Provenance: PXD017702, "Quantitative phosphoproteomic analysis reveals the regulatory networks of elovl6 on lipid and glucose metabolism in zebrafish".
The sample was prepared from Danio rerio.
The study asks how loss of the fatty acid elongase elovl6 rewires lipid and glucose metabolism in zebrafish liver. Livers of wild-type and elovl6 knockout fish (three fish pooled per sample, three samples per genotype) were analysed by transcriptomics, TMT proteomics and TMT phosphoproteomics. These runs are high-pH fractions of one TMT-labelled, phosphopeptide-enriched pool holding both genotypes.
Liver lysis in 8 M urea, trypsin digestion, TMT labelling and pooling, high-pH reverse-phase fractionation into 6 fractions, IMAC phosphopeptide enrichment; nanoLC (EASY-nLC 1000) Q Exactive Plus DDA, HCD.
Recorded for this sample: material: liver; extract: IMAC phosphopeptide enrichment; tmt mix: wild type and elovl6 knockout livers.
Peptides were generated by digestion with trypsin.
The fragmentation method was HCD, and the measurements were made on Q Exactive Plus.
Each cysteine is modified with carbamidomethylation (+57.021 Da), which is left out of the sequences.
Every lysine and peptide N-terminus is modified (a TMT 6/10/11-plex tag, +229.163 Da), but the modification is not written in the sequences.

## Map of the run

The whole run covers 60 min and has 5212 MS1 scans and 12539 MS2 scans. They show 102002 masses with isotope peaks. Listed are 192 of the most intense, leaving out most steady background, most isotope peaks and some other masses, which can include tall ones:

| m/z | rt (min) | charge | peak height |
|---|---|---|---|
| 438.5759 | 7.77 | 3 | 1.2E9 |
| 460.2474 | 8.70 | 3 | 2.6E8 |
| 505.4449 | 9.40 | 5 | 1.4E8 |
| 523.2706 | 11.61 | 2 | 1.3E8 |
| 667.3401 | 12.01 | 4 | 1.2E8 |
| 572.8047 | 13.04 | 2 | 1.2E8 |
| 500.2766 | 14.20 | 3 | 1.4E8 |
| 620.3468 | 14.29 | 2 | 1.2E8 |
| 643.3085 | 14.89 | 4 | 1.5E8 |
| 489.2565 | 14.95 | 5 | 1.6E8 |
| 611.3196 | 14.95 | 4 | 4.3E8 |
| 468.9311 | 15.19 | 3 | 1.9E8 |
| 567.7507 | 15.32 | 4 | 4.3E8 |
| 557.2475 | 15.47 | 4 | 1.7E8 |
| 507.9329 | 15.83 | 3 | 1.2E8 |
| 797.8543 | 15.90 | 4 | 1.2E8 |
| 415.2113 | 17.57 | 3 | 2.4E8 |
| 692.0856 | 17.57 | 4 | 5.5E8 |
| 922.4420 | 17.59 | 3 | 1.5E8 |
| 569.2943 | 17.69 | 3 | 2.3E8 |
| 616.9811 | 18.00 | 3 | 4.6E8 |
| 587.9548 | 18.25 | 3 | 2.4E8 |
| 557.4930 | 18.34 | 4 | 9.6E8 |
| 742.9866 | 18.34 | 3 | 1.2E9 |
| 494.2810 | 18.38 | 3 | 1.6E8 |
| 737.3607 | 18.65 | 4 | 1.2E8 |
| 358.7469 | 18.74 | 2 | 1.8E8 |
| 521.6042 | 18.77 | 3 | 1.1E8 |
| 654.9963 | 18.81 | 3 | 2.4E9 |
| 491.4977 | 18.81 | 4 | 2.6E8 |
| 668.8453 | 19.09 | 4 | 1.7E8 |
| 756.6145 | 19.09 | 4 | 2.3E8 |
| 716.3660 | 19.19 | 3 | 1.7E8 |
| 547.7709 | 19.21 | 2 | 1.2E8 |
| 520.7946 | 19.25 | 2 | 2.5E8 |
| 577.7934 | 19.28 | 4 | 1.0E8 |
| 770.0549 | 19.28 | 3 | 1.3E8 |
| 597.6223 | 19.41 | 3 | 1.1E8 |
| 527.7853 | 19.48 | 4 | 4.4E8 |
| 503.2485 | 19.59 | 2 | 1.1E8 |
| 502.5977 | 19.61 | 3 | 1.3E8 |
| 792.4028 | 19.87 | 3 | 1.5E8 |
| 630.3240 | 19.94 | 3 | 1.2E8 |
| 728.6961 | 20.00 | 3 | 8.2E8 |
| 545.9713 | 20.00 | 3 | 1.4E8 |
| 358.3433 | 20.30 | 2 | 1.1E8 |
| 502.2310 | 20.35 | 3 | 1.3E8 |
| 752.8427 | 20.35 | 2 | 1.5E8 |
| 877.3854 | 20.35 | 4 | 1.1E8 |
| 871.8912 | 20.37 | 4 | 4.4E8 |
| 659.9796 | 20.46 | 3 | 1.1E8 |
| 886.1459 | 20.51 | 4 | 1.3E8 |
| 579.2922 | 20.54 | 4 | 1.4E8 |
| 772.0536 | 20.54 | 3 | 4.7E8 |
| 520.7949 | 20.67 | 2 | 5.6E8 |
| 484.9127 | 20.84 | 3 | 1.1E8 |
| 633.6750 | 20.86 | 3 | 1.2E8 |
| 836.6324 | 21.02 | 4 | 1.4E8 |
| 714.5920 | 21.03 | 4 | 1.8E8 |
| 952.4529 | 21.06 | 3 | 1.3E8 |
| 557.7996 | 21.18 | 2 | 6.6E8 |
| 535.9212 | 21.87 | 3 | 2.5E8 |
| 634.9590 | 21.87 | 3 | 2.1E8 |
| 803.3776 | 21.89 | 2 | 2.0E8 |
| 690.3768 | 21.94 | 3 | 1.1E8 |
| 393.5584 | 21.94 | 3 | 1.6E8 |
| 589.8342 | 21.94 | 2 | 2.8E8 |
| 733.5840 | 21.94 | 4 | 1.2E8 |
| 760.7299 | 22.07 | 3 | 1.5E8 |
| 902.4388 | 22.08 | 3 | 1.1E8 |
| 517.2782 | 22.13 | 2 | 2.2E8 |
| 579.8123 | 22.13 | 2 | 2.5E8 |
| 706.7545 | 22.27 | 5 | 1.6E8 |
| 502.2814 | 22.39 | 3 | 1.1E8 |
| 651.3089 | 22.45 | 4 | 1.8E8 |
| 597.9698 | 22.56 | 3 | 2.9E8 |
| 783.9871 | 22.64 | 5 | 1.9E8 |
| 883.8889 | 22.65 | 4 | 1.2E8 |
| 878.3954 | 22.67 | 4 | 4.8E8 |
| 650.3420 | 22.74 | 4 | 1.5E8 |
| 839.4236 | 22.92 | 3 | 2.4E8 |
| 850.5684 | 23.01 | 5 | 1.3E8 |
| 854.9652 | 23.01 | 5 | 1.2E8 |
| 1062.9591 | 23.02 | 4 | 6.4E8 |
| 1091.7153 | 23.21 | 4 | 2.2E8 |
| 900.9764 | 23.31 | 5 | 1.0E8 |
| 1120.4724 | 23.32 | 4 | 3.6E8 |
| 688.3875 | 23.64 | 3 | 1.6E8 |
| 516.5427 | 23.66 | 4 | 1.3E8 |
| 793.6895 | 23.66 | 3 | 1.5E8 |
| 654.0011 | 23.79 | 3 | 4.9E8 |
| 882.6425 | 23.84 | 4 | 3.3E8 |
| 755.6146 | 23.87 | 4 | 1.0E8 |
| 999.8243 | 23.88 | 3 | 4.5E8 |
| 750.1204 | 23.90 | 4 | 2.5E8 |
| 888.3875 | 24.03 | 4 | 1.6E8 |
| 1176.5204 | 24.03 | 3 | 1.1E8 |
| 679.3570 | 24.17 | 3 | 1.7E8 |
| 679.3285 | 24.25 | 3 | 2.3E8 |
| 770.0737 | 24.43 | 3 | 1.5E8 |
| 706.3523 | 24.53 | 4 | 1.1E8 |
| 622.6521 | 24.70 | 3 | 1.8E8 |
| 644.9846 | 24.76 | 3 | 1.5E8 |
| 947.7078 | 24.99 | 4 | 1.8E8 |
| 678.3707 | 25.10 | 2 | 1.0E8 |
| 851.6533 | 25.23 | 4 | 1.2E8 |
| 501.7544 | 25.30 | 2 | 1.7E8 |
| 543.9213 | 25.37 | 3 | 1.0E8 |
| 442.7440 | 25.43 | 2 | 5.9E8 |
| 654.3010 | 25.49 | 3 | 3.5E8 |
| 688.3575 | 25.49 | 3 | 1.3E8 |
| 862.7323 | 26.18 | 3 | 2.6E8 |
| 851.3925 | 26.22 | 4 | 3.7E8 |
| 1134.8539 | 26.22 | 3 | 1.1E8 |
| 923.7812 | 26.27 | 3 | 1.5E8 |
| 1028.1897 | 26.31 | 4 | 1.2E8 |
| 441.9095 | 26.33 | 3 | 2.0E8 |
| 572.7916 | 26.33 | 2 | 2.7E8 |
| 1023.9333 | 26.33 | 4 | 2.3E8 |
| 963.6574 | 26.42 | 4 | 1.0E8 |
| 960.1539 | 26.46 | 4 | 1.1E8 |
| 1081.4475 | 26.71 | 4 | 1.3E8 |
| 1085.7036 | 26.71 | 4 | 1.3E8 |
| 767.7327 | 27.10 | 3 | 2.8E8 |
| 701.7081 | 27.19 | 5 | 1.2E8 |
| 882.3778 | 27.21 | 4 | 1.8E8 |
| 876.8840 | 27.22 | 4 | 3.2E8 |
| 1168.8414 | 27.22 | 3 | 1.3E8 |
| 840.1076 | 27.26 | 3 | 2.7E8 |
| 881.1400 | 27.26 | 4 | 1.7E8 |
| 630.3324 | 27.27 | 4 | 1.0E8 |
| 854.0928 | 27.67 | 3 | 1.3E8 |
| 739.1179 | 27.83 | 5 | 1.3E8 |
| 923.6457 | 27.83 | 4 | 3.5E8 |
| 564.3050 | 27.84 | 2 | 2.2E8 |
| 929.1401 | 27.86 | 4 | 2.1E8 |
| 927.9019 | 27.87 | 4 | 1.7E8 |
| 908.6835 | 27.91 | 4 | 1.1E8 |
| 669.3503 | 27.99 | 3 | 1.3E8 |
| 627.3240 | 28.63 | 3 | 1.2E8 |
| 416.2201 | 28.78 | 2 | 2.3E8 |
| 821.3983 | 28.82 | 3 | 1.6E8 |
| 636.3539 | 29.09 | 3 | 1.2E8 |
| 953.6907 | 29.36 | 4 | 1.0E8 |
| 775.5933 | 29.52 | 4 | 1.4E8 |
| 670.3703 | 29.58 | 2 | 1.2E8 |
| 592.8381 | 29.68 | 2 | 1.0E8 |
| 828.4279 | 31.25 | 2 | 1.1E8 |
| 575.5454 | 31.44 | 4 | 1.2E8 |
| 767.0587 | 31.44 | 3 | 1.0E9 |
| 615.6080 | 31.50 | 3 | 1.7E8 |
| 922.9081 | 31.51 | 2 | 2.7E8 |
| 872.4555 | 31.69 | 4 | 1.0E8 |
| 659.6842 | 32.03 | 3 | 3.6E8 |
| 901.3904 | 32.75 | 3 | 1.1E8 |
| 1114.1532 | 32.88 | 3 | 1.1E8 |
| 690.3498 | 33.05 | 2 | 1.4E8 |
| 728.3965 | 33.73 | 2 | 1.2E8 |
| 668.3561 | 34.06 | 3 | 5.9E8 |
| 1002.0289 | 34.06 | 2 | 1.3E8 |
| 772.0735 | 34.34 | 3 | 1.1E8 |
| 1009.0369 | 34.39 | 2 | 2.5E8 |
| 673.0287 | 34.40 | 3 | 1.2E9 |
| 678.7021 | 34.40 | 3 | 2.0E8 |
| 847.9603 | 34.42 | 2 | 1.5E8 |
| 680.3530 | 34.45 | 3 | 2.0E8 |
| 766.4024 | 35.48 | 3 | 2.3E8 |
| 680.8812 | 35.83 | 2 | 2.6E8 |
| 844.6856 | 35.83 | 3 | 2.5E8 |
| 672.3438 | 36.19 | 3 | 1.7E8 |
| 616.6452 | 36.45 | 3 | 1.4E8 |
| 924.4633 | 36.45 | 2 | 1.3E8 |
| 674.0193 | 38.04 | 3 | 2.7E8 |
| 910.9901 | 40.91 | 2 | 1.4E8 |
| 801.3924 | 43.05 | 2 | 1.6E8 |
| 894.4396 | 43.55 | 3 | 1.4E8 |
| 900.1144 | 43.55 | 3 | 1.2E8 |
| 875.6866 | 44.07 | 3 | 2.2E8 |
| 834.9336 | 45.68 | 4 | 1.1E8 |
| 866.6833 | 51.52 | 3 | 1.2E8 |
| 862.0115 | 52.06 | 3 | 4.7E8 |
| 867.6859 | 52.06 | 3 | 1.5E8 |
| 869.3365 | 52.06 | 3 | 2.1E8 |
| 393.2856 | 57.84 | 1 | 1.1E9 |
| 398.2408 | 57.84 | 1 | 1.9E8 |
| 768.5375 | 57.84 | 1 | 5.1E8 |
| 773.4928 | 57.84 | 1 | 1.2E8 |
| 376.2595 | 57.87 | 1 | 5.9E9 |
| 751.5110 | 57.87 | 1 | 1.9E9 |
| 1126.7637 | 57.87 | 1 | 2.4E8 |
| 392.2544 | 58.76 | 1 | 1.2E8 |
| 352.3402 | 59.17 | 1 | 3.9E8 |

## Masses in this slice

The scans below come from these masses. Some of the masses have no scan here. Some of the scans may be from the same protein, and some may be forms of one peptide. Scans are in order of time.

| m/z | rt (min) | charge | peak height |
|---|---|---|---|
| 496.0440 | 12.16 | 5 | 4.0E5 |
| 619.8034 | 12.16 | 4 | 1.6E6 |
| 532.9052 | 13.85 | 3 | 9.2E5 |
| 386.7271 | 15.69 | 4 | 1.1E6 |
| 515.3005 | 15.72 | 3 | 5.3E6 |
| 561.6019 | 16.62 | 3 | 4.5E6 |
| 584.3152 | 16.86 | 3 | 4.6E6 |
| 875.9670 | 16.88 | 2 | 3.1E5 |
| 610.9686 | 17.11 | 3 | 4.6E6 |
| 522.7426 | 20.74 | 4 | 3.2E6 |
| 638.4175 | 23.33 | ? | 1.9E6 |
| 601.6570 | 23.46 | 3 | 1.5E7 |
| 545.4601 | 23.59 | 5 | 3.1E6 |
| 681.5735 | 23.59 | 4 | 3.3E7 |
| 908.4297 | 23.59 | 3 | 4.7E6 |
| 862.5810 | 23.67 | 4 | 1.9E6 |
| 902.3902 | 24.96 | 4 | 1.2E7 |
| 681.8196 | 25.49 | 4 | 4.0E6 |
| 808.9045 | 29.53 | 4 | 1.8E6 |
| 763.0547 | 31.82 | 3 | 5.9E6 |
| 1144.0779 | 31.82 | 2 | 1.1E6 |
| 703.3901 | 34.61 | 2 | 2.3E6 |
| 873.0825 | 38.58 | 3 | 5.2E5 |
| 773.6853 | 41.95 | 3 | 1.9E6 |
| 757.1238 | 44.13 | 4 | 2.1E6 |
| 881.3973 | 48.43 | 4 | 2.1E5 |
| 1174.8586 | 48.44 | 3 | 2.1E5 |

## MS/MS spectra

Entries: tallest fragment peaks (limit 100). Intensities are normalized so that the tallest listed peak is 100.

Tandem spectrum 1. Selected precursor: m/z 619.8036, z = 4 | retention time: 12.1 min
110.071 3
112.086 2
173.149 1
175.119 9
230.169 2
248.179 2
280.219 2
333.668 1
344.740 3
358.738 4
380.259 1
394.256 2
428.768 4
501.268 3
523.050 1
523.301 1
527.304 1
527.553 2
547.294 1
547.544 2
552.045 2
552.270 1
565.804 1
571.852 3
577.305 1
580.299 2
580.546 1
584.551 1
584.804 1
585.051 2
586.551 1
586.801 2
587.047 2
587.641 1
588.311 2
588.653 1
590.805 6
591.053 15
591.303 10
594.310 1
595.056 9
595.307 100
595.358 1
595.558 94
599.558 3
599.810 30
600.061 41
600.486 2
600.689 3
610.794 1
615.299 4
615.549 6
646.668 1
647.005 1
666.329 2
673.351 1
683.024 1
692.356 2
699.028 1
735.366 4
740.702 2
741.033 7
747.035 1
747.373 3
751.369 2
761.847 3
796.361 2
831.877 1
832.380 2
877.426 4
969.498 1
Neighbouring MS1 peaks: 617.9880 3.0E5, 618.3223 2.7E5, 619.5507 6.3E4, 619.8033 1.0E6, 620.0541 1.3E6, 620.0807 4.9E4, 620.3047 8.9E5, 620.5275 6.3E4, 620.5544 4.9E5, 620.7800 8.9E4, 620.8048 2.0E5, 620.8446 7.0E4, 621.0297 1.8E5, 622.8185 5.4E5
Marked peaks: {"175.119": "y1", "666.329": "y6", "333.668": "y6^2+", "877.426": "y8", "761.847": "y13^2+", "358.738": "b2^2+", "394.256": "b3^2+", "796.361": "y14-H3PO4^2+", "831.877": "y15-H3PO4^2+", "428.768": "b4-H3PO4^2+", "565.804": "b6-H3PO4^2+", "673.351": "b8-H3PO4^2+", "969.498": "b14-H3PO4^2+", "595.307": "prec-H3PO4^4+", "615.299": "prec-H2O^4+", "615.549": "prec-NH3^4+", "110.071": "imm(H)", "112.086": "imm(R-NH3)", "230.169": "whole tag", "595.558": "prec-H3PO4^4+ isotope", "832.380": "y15-H3PO4^2+ isotope"}
Candidate sequences:
1) KEAS[Phospho]CNTNRPNPAGHER (almost certain)
Source protein: Nuclear protein 1b (nupr1b, E9QCY4)

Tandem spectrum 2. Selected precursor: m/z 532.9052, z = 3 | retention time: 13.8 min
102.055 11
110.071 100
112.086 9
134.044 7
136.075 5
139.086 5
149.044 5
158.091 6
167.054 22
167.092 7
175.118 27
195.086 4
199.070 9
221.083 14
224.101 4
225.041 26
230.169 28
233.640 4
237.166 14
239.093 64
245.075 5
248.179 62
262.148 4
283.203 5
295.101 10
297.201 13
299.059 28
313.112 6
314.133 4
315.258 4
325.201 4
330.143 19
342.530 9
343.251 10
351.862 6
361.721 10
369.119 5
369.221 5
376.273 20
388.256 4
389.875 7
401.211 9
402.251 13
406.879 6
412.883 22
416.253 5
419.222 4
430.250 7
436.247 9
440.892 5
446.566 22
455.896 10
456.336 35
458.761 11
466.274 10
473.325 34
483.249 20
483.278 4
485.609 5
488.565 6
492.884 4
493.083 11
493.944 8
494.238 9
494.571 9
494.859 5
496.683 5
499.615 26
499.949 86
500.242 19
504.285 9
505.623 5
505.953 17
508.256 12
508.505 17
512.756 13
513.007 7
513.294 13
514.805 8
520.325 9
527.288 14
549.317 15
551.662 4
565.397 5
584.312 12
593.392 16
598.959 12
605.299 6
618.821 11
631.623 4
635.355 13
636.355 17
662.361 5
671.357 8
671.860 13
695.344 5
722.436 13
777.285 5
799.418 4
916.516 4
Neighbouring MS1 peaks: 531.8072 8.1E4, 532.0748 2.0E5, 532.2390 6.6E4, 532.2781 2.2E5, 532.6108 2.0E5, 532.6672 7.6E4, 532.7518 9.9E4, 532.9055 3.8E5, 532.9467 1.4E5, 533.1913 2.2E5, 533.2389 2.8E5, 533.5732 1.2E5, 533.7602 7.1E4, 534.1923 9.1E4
Marked peaks: {"134.044": "y1", "343.251": "b1", "456.336": "b2", "593.392": "b3", "297.201": "b3^2+", "722.436": "b4", "361.721": "b4^2+", "430.250": "b5^2+", "916.516": "b6", "458.761": "b6^2+", "527.288": "b7^2+", "584.312": "b8^2+", "245.075": "y2-H2O", "777.285": "y7-H3PO4", "618.821": "b9-H3PO4^2+", "315.258": "a1", "565.397": "a3", "500.242": "prec-H3PO4^3+", "102.055": "imm(E)", "110.071": "imm(H)", "230.169": "whole tag"}
Candidate sequences:
1) LLHEHGHNS[Phospho]ED (almost certain)
Source protein: Rho GTPase-activating protein 27,-like (arhgap27l, E7F1R9)

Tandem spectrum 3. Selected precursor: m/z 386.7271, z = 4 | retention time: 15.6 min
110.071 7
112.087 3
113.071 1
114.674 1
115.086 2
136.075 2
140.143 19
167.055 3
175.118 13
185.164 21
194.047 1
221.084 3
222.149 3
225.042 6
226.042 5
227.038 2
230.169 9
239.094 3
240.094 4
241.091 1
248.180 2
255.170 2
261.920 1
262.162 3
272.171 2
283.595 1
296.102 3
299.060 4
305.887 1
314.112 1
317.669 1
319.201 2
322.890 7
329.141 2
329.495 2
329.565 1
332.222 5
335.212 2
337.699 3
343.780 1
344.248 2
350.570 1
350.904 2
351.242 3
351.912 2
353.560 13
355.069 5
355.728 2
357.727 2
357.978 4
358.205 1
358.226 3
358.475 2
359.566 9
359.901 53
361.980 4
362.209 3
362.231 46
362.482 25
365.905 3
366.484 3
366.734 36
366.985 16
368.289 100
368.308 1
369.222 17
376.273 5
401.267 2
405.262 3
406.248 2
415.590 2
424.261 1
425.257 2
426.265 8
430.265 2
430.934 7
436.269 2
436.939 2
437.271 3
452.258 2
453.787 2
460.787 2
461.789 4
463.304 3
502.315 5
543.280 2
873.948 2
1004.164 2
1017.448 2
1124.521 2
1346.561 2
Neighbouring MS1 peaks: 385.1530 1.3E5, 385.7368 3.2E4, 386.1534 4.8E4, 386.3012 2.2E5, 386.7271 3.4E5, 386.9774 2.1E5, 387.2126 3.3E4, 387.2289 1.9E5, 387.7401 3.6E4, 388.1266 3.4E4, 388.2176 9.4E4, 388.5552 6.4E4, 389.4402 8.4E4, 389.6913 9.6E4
Marked peaks: {"175.118": "y1", "272.171": "y2", "369.222": "y3", "222.149": "b2^2+", "319.201": "b4^2+", "332.222": "b5^3+", "452.258": "y4-H3PO4", "405.262": "y5-H3PO4^2+", "453.787": "y6-H3PO4^2+", "502.315": "y7-H3PO4^2+", "426.265": "b2-NH3", "262.162": "b3-NH3^2+", "362.231": "prec-H3PO4^4+", "112.087": "imm(R-NH3)", "230.169": "whole tag", "362.482": "prec-H3PO4^4+ isotope"}
Candidate sequences:
1) GRPPKT[Phospho]PPR (highly likely)
Source protein: Uncharacterized protein srcap isoform X1 (srcap, A0AC58GY09)

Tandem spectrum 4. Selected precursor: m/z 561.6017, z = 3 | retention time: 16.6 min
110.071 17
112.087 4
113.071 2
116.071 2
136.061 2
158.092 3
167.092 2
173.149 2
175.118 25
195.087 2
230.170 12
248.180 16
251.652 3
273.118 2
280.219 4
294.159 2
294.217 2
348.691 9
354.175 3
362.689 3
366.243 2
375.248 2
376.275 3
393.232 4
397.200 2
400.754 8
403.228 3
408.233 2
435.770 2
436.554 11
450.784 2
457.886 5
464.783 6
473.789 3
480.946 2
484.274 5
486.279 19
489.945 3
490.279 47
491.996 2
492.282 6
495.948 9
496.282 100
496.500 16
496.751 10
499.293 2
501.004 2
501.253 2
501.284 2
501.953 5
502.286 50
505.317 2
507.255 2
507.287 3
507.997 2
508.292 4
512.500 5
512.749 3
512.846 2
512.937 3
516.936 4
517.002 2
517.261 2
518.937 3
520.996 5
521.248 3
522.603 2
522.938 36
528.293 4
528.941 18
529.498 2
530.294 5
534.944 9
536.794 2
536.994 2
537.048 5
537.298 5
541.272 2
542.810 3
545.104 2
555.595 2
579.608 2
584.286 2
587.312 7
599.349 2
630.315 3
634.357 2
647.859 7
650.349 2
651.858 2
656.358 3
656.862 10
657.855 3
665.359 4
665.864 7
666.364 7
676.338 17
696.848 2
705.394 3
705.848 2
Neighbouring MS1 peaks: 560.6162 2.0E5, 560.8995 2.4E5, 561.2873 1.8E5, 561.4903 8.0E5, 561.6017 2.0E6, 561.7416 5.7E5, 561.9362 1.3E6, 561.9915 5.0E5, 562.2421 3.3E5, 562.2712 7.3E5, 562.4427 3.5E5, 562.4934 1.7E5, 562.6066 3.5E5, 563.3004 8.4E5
Marked peaks: {"175.118": "y1", "403.228": "y3", "294.217": "b1^2+", "366.243": "b3^2+", "158.092": "y1-NH3", "273.118": "y2-NH3", "400.754": "b4-H3PO4^2+", "464.783": "b5-H3PO4^2+", "508.292": "b6-H3PO4^2+", "705.848": "b9-H3PO4^2+", "528.941": "prec-H3PO4^3+", "555.595": "prec-H2O^3+", "112.087": "imm(R-NH3)", "230.170": "whole tag"}
Candidate sequences:
1) KSGS[Phospho]QSS[Phospho]LDR (less likely)
2) KSGS[Phospho]QS[Phospho]SLDR (less likely)
These differ only in where the modification sits.
Source protein: C-Jun-amino-terminal kinase-interacting protein 4 isoform X1 (spag9b, A0AC58GWH5), if the peptide is right

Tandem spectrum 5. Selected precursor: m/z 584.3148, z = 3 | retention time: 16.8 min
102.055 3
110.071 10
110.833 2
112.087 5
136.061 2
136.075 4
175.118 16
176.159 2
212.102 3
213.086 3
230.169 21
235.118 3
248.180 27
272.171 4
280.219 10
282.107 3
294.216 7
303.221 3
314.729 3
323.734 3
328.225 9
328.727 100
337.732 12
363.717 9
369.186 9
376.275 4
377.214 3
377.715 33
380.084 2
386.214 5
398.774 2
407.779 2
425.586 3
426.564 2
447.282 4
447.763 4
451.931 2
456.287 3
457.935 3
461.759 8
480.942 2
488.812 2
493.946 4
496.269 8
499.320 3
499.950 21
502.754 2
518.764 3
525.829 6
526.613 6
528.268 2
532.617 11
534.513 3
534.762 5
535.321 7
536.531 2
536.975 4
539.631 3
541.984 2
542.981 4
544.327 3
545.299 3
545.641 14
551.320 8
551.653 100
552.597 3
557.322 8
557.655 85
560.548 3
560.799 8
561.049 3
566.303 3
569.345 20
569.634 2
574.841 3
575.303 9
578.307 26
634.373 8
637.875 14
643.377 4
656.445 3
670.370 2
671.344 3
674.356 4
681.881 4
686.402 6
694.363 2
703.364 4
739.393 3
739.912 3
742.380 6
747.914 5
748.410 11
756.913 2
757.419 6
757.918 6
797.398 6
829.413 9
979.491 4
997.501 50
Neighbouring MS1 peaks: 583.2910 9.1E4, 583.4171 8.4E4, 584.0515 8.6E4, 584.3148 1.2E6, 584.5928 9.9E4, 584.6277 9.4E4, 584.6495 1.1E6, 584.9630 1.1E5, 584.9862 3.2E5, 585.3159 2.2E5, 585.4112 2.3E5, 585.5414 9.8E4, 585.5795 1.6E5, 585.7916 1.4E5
Marked peaks: {"175.118": "y1", "386.214": "y3", "671.344": "y6", "742.380": "y7", "829.413": "y8", "997.501": "y10", "294.216": "b1^2+", "377.715": "b2^2+", "461.759": "b4^2+", "369.186": "y3-NH3", "566.303": "y5-H2O", "979.491": "y10-H2O", "656.445": "b2-H3PO4", "328.727": "b2-H3PO4^2+", "456.287": "b5-H3PO4^2+", "496.269": "b5-H2O^2+", "535.321": "b7-H3PO4^2+", "575.303": "b7-H2O^2+", "634.373": "b9-H3PO4^2+", "674.356": "b9-H2O^2+", "739.912": "b11-H3PO4^2+", "551.653": "prec-H3PO4^3+", "578.307": "prec-H2O^3+", "212.102": "int(PN)", "112.087": "imm(R-NH3)", "230.169": "whole tag"}
Candidate sequences:
1) KS[Phospho]PASASPTPNR (almost certain)
Source protein: Bromodomain adjacent to zinc finger domain protein 2B isoform X1 (baz2ba, A0A8M9Q6K1)

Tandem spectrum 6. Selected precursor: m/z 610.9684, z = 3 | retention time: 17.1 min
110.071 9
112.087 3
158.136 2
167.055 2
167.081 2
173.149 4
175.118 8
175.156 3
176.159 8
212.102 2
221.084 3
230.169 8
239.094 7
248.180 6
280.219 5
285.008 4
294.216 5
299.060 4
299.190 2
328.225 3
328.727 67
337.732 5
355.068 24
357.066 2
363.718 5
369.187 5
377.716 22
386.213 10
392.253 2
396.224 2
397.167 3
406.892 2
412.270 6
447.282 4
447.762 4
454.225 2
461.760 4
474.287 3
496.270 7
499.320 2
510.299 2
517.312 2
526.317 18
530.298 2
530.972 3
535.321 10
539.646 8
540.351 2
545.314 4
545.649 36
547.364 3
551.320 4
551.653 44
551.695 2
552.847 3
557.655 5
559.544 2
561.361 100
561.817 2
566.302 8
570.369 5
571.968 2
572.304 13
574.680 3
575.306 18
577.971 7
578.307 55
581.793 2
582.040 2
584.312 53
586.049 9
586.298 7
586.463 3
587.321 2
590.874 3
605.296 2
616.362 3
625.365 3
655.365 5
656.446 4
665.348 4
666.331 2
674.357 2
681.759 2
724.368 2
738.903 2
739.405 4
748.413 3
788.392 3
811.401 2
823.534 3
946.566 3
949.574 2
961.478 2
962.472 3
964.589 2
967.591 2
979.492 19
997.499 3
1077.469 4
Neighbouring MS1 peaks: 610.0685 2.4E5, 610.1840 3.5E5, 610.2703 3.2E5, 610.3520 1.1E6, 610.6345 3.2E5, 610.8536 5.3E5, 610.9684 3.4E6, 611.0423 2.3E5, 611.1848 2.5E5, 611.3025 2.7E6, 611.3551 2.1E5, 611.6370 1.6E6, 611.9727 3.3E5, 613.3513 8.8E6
Relative to scan 5, the neutral mass is about 79.96 Da heavier. The peaks in common include that scan's b1^2+, b2^2+, b4^2+, y1 and y3. Moved by the same mass: that scan's y10 to 1077.469.
Marked peaks: {"175.118": "y1", "386.213": "y3", "584.312": "y5", "1077.469": "y10", "294.216": "b1^2+", "377.716": "b2^2+", "461.760": "b4^2+", "369.187": "y3-NH3", "566.302": "y5-H2O", "724.368": "y7-H3PO4", "811.401": "y8-H3PO4", "979.492": "y10-H3PO4", "656.446": "b2-H3PO4", "328.727": "b2-H3PO4^2+", "496.270": "b5-H2O^2+", "575.306": "b7-H3PO4^2+", "674.357": "b9-H3PO4^2+", "578.307": "prec-H3PO4^3+", "605.296": "prec-NH3^3+", "112.087": "imm(R-NH3)", "230.169": "whole tag"}
Candidate sequences:
1) KS[Phospho]PASAS[Phospho]PTPNR (about even)
2) KS[Phospho]PAS[Phospho]ASPTPNR (less likely)
These differ only in where the modification sits.
Source protein: Bromodomain adjacent to zinc finger domain protein 2B isoform X1 (baz2ba, A0A8M9Q6K1)

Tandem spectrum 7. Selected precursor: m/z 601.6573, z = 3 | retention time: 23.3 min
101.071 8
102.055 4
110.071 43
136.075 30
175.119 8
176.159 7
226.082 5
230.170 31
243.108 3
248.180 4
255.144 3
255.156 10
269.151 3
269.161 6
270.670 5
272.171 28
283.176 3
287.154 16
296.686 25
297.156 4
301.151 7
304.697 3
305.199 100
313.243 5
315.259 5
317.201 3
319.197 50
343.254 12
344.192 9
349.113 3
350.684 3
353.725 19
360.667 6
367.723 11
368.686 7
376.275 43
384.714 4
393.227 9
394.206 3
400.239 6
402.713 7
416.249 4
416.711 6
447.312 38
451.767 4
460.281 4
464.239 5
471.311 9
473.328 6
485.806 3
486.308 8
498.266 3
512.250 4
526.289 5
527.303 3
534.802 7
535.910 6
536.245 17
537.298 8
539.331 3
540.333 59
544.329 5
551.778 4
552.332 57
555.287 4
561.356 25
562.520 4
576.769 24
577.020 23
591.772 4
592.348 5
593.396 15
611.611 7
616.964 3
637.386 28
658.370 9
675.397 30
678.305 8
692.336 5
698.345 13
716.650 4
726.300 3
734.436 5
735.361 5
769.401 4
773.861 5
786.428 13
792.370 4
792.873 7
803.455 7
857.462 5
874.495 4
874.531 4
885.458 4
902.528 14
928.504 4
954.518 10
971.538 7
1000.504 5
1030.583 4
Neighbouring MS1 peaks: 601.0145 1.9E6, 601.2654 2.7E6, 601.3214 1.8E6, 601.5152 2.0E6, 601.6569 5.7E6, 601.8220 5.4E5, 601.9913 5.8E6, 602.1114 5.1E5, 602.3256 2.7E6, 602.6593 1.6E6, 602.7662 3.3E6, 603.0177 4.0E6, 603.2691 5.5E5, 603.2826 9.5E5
Marked peaks: {"376.275": "y1", "447.312": "y2", "561.356": "y3", "675.397": "y4", "803.455": "y5", "874.495": "y6", "971.538": "y7", "534.802": "y8^2+", "343.254": "b1", "471.311": "b2", "735.361": "b4", "1000.504": "b7", "544.329": "y3-NH3", "658.370": "y4-NH3", "786.428": "y5-NH3", "857.462": "y6-NH3", "954.518": "y7-NH3", "526.289": "y8-NH3^2+", "540.333": "b3-H3PO4", "637.386": "b4-H3PO4", "734.436": "b5-H3PO4", "902.528": "b7-H3PO4", "1030.583": "b8-H3PO4", "315.259": "a1", "297.156": "int(PAQ)", "394.206": "int(PPAQ)", "101.071": "imm(Q)", "230.170": "whole tag"}
Candidate sequences:
1) IQS[Phospho]PPPAQNNAK (almost certain)
Source protein: Splicing factor, proline- and glutamine-rich (sfpq, A0A8M1PEX4)

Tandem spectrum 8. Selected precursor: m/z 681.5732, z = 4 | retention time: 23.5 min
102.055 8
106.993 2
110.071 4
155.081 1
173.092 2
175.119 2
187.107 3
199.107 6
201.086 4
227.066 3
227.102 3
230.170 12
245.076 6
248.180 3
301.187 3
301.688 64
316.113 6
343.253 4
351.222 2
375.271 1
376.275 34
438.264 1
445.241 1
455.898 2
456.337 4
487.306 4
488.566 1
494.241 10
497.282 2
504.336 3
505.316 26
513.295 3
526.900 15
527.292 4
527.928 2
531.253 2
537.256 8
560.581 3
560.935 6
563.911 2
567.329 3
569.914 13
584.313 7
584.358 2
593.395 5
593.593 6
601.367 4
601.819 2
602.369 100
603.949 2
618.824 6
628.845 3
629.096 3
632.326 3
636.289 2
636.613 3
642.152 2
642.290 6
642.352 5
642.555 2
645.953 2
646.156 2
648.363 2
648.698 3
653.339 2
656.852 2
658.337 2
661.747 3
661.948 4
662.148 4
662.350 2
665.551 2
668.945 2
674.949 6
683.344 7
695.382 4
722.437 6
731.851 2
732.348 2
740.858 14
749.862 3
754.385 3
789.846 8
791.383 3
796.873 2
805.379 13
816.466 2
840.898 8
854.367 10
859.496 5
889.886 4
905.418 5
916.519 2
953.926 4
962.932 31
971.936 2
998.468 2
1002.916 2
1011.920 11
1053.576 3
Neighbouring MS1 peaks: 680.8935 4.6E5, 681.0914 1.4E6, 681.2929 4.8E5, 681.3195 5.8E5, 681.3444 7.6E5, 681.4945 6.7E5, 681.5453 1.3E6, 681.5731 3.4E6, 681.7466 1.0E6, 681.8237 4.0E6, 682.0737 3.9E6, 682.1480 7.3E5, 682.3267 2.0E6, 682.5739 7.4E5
Relative to scan 2, this peptide measures about 1126.57 Da heavier. Recurring here: scan 2's b1, b2, b3, b4, b6, b7^2+ and b8^2+.
Marked peaks: {"376.275": "y1", "505.316": "y2", "602.369": "y3", "301.688": "y3^2+", "351.222": "y4^2+", "816.466": "y5", "343.253": "b1", "456.337": "b2", "593.395": "b3", "722.437": "b4", "859.496": "b5", "916.519": "b6", "1053.576": "b7", "527.292": "b7^2+", "584.313": "b8^2+", "789.846": "b11^2+", "526.900": "b11^3+", "854.367": "b12^2+", "569.914": "b12^3+", "889.886": "b13^2+", "593.593": "b13^3+", "636.613": "b14^3+", "1011.920": "b15^2+", "674.949": "b15^3+", "487.306": "y2-H2O", "584.358": "y3-H2O", "618.824": "b9-H3PO4^2+", "683.344": "b10-H3PO4^2+", "740.858": "b11-H3PO4^2+", "805.379": "b12-H3PO4^2+", "840.898": "b13-H3PO4^2+", "905.418": "b14-H3PO4^2+", "962.932": "b15-H3PO4^2+", "1002.916": "b15-H2O^2+", "173.092": "int(EA-CO)", "199.107": "int(PE-CO)", "201.086": "int(EA)", "227.066": "int(ED-H2O)", "227.102": "int(PE)", "245.076": "int(ED)", "316.113": "int(DEA)", "102.055": "imm(E)", "110.071": "imm(H)", "230.170": "whole tag"}
Candidate sequences:
1) LLHEHGHNS[Phospho]EDEAEDVPEK (almost certain)
Source protein: Rho GTPase-activating protein 27,-like (arhgap27l, E7F1R9)

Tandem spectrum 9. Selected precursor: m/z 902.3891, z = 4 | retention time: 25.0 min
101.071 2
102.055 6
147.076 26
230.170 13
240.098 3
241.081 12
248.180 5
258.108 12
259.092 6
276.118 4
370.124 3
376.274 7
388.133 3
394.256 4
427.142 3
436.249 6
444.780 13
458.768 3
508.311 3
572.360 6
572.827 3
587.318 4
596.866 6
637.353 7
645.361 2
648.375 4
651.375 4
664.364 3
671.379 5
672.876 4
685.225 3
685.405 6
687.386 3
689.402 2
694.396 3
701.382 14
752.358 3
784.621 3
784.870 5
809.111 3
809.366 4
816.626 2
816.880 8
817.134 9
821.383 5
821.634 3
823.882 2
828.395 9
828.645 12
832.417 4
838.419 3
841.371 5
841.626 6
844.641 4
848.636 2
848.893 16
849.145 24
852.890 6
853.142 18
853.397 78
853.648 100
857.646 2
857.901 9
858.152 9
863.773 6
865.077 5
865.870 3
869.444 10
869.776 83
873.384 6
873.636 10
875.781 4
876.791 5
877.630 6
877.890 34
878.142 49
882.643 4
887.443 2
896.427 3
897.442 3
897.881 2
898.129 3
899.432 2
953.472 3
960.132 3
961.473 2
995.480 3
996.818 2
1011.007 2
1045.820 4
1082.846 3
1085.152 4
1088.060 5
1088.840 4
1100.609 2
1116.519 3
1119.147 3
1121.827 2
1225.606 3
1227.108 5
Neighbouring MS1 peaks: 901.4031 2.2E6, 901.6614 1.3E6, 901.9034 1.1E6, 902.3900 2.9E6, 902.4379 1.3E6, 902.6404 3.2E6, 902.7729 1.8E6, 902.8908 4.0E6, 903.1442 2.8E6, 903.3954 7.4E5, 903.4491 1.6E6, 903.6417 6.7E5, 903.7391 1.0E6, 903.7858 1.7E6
Marked peaks: no ion series assigned
Candidate sequences: unassigned

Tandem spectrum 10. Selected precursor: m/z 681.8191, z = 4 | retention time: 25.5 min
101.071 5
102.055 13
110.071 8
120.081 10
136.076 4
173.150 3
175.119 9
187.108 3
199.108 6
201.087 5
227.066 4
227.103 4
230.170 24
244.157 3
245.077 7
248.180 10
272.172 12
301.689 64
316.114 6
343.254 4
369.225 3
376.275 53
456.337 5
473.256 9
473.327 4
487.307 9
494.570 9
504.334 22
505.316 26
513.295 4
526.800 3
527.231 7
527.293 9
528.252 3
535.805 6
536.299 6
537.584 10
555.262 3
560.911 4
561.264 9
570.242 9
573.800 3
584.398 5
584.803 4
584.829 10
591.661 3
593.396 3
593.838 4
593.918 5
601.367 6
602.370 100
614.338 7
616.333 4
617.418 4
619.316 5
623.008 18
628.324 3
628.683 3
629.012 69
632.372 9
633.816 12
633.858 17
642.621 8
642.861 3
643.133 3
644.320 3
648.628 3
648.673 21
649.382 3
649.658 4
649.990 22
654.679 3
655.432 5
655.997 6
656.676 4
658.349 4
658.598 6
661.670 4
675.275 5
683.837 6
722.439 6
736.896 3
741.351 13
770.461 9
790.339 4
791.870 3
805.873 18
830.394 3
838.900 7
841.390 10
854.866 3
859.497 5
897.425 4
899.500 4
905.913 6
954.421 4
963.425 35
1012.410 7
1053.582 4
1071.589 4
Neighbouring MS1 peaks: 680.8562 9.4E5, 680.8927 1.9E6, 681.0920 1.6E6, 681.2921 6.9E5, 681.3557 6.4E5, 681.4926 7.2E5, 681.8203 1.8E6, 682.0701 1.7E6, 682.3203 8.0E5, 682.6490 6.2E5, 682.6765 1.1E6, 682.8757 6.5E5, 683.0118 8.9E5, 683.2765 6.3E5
Against scan 8, this peptide measures about 0.98 Da heavier. Recurring here: scan 8's b4, b5, b7, b7^2+, y1, y2, y3 and y3^2+. Shifted by that mass, divided by the ion's charge: scan 8's b8^2+ to 584.803, b11^2+ to 790.339, b11^3+ to 527.231, b12^2+ to 854.866, b12^3+ to 570.242.
Marked peaks: {"376.275": "y1", "505.316": "y2", "602.370": "y3", "301.689": "y3^2+", "473.256": "y6^2+", "343.254": "b1", "456.337": "b2", "593.396": "b3", "722.439": "b4", "859.497": "b5", "1053.582": "b7", "527.293": "b7^2+", "584.803": "b8^2+", "790.339": "b11^2+", "527.231": "b11^3+", "854.866": "b12^2+", "570.242": "b12^3+", "593.918": "b13^3+", "1012.410": "b15^2+", "675.275": "b15^3+", "487.307": "y2-H2O", "244.157": "y2-H2O^2+", "619.316": "b9-H3PO4^2+", "683.837": "b10-H3PO4^2+", "741.351": "b11-H3PO4^2+", "805.873": "b12-H3PO4^2+", "841.390": "b13-H3PO4^2+", "905.913": "b14-H3PO4^2+", "963.425": "b15-H3PO4^2+", "199.108": "int(PE-CO)", "201.087": "int(EA)", "227.066": "int(ED-H2O)", "227.103": "int(PE)", "245.077": "int(ED)", "316.114": "int(DEA)", "102.055": "imm(E)", "110.071": "imm(H)", "230.170": "whole tag"}
Candidate sequences:
1) LLHEHGHN[Deamidated]S[Phospho]EDEAEDVPEK (highly likely)
Source protein: Rho GTPase-activating protein 27,-like (arhgap27l, E7F1R9)

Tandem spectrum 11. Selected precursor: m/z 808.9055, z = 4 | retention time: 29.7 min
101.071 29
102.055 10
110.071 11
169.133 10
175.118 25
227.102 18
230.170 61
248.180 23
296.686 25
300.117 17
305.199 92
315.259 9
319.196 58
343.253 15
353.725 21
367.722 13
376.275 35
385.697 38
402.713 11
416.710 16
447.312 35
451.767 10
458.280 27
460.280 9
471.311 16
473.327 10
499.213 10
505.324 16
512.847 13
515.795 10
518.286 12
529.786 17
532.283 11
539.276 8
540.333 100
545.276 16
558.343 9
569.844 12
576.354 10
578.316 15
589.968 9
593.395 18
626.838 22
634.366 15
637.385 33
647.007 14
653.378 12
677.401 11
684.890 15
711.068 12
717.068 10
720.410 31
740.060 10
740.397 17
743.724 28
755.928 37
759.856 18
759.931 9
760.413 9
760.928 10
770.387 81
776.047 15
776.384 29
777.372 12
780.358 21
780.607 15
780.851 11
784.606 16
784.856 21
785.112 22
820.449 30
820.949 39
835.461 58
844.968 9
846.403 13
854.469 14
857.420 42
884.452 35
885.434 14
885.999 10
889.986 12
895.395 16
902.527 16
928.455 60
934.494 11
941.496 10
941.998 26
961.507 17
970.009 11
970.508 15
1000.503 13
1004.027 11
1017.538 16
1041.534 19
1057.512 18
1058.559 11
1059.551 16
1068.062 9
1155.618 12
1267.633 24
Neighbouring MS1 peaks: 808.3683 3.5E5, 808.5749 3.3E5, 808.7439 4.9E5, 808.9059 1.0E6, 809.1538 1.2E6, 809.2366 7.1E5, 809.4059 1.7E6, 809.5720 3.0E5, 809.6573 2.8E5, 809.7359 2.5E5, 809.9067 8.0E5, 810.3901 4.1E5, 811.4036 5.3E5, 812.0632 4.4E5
Relative to scan 7, the neutral mass is about 1429.64 Da heavier. Shared peaks include scan 7's b1, b2 and b7.
Marked peaks: {"175.118": "y1", "545.276": "y4", "770.387": "y6", "385.697": "y6^2+", "857.420": "y7", "928.455": "y8", "1041.534": "y9", "1267.633": "y11", "343.253": "b1", "471.311": "b2", "1000.503": "b7", "854.469": "y13-H3PO4^2+", "889.986": "y14-H3PO4^2+", "1004.027": "y16-H3PO4^2+", "1068.062": "y17-H3PO4^2+", "540.333": "b3-H3PO4", "637.385": "b4-H3PO4", "902.527": "b7-H3PO4", "884.452": "b12-NH3^2+", "934.494": "b13-H3PO4^2+", "315.259": "a1", "101.071": "imm(Q)", "102.055": "imm(E)", "230.170": "whole tag"}
Candidate sequences:
1) IQS[Phospho]PPPAQNNAKT[Phospho]PEIASPQNQQR (almost certain)
Source protein: Splicing factor, proline- and glutamine-rich (sfpq, A0A8M1PEX4)

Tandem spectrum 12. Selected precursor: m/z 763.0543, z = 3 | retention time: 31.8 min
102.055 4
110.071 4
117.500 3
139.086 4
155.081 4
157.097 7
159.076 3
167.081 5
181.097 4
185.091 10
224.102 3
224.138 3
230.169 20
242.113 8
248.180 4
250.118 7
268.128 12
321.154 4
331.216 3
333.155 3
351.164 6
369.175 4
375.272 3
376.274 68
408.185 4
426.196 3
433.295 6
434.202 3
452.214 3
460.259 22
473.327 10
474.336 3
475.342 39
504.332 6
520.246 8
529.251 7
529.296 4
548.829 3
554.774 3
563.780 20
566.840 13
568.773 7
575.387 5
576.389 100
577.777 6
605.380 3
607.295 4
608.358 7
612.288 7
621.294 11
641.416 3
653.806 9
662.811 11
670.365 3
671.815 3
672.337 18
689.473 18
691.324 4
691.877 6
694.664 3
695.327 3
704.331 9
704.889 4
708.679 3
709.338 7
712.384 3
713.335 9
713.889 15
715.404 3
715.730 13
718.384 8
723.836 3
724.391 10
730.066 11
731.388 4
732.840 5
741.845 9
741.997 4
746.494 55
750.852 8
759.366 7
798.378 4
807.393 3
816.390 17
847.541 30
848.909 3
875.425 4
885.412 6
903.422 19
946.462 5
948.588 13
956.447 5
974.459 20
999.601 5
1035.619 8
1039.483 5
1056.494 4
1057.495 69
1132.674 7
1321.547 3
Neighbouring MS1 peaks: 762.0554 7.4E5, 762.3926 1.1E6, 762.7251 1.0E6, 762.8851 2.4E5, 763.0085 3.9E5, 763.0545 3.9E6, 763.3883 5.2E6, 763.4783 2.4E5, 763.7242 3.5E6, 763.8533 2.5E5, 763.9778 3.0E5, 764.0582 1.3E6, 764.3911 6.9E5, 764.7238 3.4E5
Marked peaks: {"376.274": "y1", "475.342": "y2", "576.389": "y3", "689.473": "y4", "746.494": "y5", "847.541": "y6", "948.588": "y7", "1035.619": "y8", "1132.674": "y9", "566.840": "y9^2+", "331.216": "b1", "460.259": "b2", "672.337": "b4", "759.366": "b5", "816.390": "b6", "903.422": "b7", "974.459": "b8", "608.358": "y10-H3PO4^2+", "798.378": "b6-H2O", "885.412": "b7-H2O", "956.447": "b8-H2O", "1057.495": "b9-H3PO4", "1321.547": "b11-H2O", "875.425": "a7", "946.462": "a8", "157.097": "int(PS-CO)", "159.076": "int(SA)", "167.081": "int(PS-H2O)", "185.091": "int(PS)", "102.055": "imm(E)", "230.169": "whole tag"}
Candidate sequences:
1) TEPDSGSAT[Phospho]PSTTGITVK (almost certain)
Source protein: E3 ubiquitin protein ligase (rnf20, F1R926)

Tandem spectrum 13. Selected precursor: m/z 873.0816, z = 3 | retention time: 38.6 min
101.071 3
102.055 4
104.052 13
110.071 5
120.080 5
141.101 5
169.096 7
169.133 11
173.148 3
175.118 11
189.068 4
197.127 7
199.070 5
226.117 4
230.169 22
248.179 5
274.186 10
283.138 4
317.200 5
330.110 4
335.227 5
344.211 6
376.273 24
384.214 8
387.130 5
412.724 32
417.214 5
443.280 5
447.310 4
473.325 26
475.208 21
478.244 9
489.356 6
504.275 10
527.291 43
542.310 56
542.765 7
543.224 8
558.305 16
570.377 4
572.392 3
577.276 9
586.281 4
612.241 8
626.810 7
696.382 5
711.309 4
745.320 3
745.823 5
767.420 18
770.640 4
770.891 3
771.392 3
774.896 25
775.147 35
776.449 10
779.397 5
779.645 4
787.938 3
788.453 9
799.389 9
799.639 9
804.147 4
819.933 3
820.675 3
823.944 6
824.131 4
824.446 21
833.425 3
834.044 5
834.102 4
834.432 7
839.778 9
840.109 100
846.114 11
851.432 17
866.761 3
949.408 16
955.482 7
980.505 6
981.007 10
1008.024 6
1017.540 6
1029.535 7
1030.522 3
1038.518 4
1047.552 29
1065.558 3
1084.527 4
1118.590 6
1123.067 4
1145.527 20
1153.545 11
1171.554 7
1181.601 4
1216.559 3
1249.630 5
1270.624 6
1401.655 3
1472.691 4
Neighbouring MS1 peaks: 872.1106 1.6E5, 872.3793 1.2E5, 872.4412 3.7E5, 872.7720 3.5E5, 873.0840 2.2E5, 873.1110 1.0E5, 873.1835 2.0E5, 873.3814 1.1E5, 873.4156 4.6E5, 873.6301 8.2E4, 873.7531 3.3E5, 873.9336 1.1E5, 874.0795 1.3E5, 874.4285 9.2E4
Marked peaks: {"175.118": "y1", "527.291": "y5", "949.408": "y9", "475.208": "y9^2+", "1145.527": "y11", "1216.559": "y12", "317.200": "b1", "542.310": "b3", "696.382": "b5", "767.420": "b6", "824.446": "b7", "955.482": "b8", "1084.527": "b9", "1171.554": "b10", "1270.624": "b11", "1401.655": "b12", "1472.691": "b13", "851.432": "y9-H3PO4", "1047.552": "y11-H3PO4", "1118.590": "y12-H3PO4", "1249.630": "y13-H3PO4", "1153.545": "b10-H2O", "226.117": "int(PGA)", "283.138": "int(QPG)", "543.224": "int(PGAGME)", "101.071": "imm(Q)", "102.055": "imm(E)", "104.052": "imm(M)", "230.169": "whole tag"}
Candidate sequences:
1) SPQPGAGMESVMAPVPASS[Phospho]PPSAR (highly likely)
2) SPQPGAGMESVMAPVPAS[Phospho]SPPSAR (less likely)
These differ only in where the modification sits.
Source protein: Rho GTPase-activating protein 27,-like (arhgap27l, E7F1R9)

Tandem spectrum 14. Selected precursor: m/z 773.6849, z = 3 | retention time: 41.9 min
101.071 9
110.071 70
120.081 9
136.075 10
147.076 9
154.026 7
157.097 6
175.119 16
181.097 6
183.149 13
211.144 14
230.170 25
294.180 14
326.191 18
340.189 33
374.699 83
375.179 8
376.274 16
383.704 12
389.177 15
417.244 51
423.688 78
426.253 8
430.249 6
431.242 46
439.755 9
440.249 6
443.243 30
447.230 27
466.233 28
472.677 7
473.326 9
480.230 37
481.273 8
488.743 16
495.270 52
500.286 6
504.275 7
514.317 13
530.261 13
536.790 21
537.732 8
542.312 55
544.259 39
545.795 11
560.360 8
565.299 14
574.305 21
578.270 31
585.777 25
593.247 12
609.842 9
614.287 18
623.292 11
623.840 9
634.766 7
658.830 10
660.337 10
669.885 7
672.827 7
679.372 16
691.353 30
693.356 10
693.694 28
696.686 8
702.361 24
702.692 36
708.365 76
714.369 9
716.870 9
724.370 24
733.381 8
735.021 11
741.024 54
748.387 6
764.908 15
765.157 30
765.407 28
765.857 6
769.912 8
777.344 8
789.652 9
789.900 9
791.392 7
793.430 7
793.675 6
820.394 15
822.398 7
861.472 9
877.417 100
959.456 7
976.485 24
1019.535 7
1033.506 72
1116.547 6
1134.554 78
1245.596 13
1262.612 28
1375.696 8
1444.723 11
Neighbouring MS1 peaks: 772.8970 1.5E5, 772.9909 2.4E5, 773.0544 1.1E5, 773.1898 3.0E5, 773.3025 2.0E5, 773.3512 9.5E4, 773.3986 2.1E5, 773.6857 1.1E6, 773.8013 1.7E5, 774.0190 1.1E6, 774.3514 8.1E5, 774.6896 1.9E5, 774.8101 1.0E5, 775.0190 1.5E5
Marked peaks: {"175.119": "y1", "447.230": "y4", "578.270": "y5", "691.353": "y6", "820.394": "y7", "877.417": "y8", "976.485": "y9", "488.743": "y9^2+", "1033.506": "y10", "1134.554": "y11", "1262.612": "y12", "1375.696": "y13", "777.344": "b5", "389.177": "b5^2+", "472.677": "b6^2+", "593.247": "b8^2+", "1116.547": "y11-H2O", "1444.723": "y14-H3PO4", "791.392": "y15-H3PO4^2+", "443.243": "b3-H3PO4", "542.312": "b4-H3PO4", "679.372": "b5-H3PO4", "340.189": "b5-H3PO4^2+", "423.688": "b6-H3PO4^2+", "959.456": "b7-H3PO4", "480.230": "b7-H3PO4^2+", "544.259": "b8-H3PO4^2+", "634.766": "b9-H2O^2+", "623.292": "b10-H3PO4^2+", "672.827": "b11-H3PO4^2+", "765.857": "b13-H3PO4^2+", "822.398": "b14-H3PO4^2+", "741.024": "prec-H3PO4^3+", "157.097": "int(GV)", "101.071": "imm(Q)", "110.071": "imm(H)", "230.170": "whole tag"}
Candidate sequences:
1) S[Phospho]GSVHS[Phospho]LQTGVGELMGNTR (about even)
2) SGS[Phospho]VHS[Phospho]LQTGVGELMGNTR (about even)
These differ only in where the modification sits.
Source protein: Phospholipase (pld1a, B0V1J1)

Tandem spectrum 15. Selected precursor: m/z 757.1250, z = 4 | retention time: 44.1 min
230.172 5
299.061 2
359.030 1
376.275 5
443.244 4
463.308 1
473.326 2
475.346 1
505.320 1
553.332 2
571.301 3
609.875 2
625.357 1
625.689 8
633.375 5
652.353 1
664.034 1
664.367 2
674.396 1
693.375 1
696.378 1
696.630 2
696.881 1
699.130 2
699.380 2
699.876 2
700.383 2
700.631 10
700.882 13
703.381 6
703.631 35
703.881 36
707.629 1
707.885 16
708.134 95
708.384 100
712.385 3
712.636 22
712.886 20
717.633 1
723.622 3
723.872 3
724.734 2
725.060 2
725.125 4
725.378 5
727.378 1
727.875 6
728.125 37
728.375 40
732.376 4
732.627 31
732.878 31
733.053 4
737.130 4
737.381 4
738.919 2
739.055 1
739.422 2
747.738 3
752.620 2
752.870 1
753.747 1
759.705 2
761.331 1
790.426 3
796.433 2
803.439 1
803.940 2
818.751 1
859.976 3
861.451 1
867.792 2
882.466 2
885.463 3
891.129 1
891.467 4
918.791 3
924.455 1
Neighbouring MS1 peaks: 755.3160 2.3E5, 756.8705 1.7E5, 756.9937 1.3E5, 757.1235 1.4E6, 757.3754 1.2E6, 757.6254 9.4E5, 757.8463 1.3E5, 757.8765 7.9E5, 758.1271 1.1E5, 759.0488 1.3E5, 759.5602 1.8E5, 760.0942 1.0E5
Marked peaks: {"376.275": "y1", "505.320": "y2", "633.375": "y3", "553.332": "y5^2+", "609.875": "y6^2+", "674.396": "y7^2+", "738.919": "y8^2+", "803.439": "y9^2+", "859.976": "y10^2+", "625.689": "y11^3+", "664.034": "y12^3+", "443.244": "b3-H3PO4", "571.301": "b4-H3PO4", "732.627": "prec-H3PO4^4+", "752.620": "prec-H2O^4+", "752.870": "prec-NH3^4+", "230.172": "whole tag", "664.367": "y12^3+ isotope", "732.878": "prec-H3PO4^4+ isotope", "739.422": "y8^2+ isotope", "803.940": "y9^2+ isotope"}
Candidate sequences:
1) SGS[Phospho]QS[Phospho]SLDRLEEELKDQEK (less likely)
2) SGS[Phospho]QSS[Phospho]LDRLEEELKDQEK (less likely)
3) S[Phospho]GSQS[Phospho]SLDRLEEELKDQEK (less likely)
4) SGSQS[Phospho]S[Phospho]LDRLEEELKDQEK (less likely)
These differ only in where the modification sits.
Source protein: C-Jun-amino-terminal kinase-interacting protein 4 isoform X1 (spag9b, A0AC58GWH5), if the peptide is right

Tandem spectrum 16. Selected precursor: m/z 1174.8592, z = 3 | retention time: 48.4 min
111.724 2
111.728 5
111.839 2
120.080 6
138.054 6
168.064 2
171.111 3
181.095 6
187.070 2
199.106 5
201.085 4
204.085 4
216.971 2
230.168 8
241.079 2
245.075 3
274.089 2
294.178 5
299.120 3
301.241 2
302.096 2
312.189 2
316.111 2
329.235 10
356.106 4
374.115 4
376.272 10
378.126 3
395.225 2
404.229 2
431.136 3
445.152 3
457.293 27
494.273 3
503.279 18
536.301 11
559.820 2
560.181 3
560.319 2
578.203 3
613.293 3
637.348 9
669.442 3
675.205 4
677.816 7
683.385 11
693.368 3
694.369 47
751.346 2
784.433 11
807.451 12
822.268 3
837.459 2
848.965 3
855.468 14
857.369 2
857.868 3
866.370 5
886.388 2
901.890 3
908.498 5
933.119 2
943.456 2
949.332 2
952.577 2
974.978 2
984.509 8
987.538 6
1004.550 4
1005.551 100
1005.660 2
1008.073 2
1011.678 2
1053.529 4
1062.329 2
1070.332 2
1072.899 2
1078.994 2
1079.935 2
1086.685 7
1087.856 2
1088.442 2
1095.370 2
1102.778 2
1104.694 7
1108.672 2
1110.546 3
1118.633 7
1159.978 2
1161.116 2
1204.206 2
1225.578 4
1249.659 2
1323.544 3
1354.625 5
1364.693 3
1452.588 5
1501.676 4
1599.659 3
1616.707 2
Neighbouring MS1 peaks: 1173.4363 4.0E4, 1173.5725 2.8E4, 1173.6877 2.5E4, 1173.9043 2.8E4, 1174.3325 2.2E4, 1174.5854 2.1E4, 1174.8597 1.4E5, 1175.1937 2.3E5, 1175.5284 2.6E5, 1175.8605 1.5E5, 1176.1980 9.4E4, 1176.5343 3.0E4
Marked peaks: {"376.272": "y1", "536.301": "y2", "637.348": "y3", "694.369": "y4", "807.451": "y5", "404.229": "y5^2+", "908.498": "y6", "1005.551": "y7", "503.279": "y7^2+", "1118.633": "y8", "559.820": "y8^2+", "1364.693": "y10", "329.235": "b1", "457.293": "b2", "683.385": "b4", "784.433": "b5", "855.468": "b6", "984.509": "b7", "1323.544": "b10", "1452.588": "b11", "1599.659": "b12", "395.225": "y5-H2O^2+", "987.538": "y7-H2O", "494.273": "y7-H2O^2+", "837.459": "b6-H2O", "1053.529": "b8-H3PO4", "1110.546": "b9-H3PO4", "1225.578": "b10-H3PO4", "1354.625": "b11-H3PO4", "1501.676": "b12-H3PO4", "1616.707": "b13-H3PO4", "301.241": "a1", "171.111": "int(IG)", "181.095": "int(PT-H2O)", "187.070": "int(DA)", "199.106": "int(PT)", "201.085": "int(AE)", "245.075": "int(DE)", "294.178": "int(LPT-H2O)", "302.096": "int(GDE)", "312.189": "int(LPT)", "316.111": "int(DAE)", "356.106": "int(EED-H2O)", "374.115": "int(EED)", "378.126": "int(FDD)", "431.136": "int(DDAE)", "445.152": "int(DAEE)", "120.080": "imm(F)", "230.168": "whole tag", "560.319": "y8^2+ isotope"}
Candidate sequences:
1) VQPETAES[Phospho]GDEFDDAEEDMLPTIGTCK (almost certain)
Source protein: Formin-binding protein 1 isoform X1 (fnbp1b, A0AB32T861)

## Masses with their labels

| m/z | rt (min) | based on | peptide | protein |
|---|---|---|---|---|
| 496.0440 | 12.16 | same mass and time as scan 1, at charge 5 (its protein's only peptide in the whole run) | KEAS[Phospho]CNTNRPNPAGHER | nupr1b (rests on one peptide) |
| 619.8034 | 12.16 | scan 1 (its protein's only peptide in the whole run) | KEAS[Phospho]CNTNRPNPAGHER | nupr1b (rests on one peptide) |
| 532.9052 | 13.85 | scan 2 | LLHEHGHNS[Phospho]ED | arhgap27l |
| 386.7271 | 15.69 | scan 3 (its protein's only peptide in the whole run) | GRPPKT[Phospho]PPR | srcap (rests on one peptide) |
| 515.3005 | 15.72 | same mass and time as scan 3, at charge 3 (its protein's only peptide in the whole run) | GRPPKT[Phospho]PPR | srcap (rests on one peptide) |
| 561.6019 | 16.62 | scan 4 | KSGS[Phospho]QSS[Phospho]LDR (only a guess) | spag9b, if the peptide is right |
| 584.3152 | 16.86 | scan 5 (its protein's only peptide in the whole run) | KS[Phospho]PASASPTPNR | baz2ba (rests on one peptide) |
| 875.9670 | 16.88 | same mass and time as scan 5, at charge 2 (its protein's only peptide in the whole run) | KS[Phospho]PASASPTPNR | baz2ba (rests on one peptide) |
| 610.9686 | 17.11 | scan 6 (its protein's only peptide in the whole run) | KS[Phospho]PASAS[Phospho]PTPNR (site uncertain) | baz2ba (rests on one peptide) |
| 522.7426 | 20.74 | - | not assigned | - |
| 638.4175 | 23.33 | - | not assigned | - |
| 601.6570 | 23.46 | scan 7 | IQS[Phospho]PPPAQNNAK | sfpq |
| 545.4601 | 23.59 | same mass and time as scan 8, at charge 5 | LLHEHGHNS[Phospho]EDEAEDVPEK | arhgap27l |
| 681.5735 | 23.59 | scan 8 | LLHEHGHNS[Phospho]EDEAEDVPEK | arhgap27l |
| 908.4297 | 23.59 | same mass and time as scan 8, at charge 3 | LLHEHGHNS[Phospho]EDEAEDVPEK | arhgap27l |
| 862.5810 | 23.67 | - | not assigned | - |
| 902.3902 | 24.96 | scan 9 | not assigned | - |
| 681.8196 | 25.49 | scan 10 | LLHEHGHN[Deamidated]S[Phospho]EDEAEDVPEK | arhgap27l |
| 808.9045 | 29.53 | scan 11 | IQS[Phospho]PPPAQNNAKT[Phospho]PEIASPQNQQR | sfpq |
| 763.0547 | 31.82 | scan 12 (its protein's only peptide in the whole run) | TEPDSGSAT[Phospho]PSTTGITVK | rnf20 (rests on one peptide) |
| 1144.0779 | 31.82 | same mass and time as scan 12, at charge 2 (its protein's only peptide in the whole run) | TEPDSGSAT[Phospho]PSTTGITVK | rnf20 (rests on one peptide) |
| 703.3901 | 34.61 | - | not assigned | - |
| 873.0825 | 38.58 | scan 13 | SPQPGAGMESVMAPVPASS[Phospho]PPSAR (site uncertain) | arhgap27l |
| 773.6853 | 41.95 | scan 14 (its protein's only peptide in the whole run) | S[Phospho]GSVHS[Phospho]LQTGVGELMGNTR (site uncertain) | pld1a (rests on one peptide) |
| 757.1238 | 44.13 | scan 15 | SGS[Phospho]QS[Phospho]SLDRLEEELKDQEK (only a guess) | spag9b, if the peptide is right |
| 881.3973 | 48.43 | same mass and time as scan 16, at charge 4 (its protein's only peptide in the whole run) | VQPETAES[Phospho]GDEFDDAEEDMLPTIGTCK | fnbp1b (rests on one peptide) |
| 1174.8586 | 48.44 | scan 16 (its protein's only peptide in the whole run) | VQPETAES[Phospho]GDEFDDAEEDMLPTIGTCK | fnbp1b (rests on one peptide) |

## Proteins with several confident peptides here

- Scans 2, 8, 10 and 13: 3 peptides of Rho GTPase-activating protein 27,-like (arhgap27l, E7F1R9). These scans cover residues 370-393 and 746-764 of its 1014 residues.
- Scans 7 and 11: 2 peptides of Splicing factor, proline- and glutamine-rich (sfpq, A0A8M1PEX4). These scans cover residues 141-164 of its 638 residues.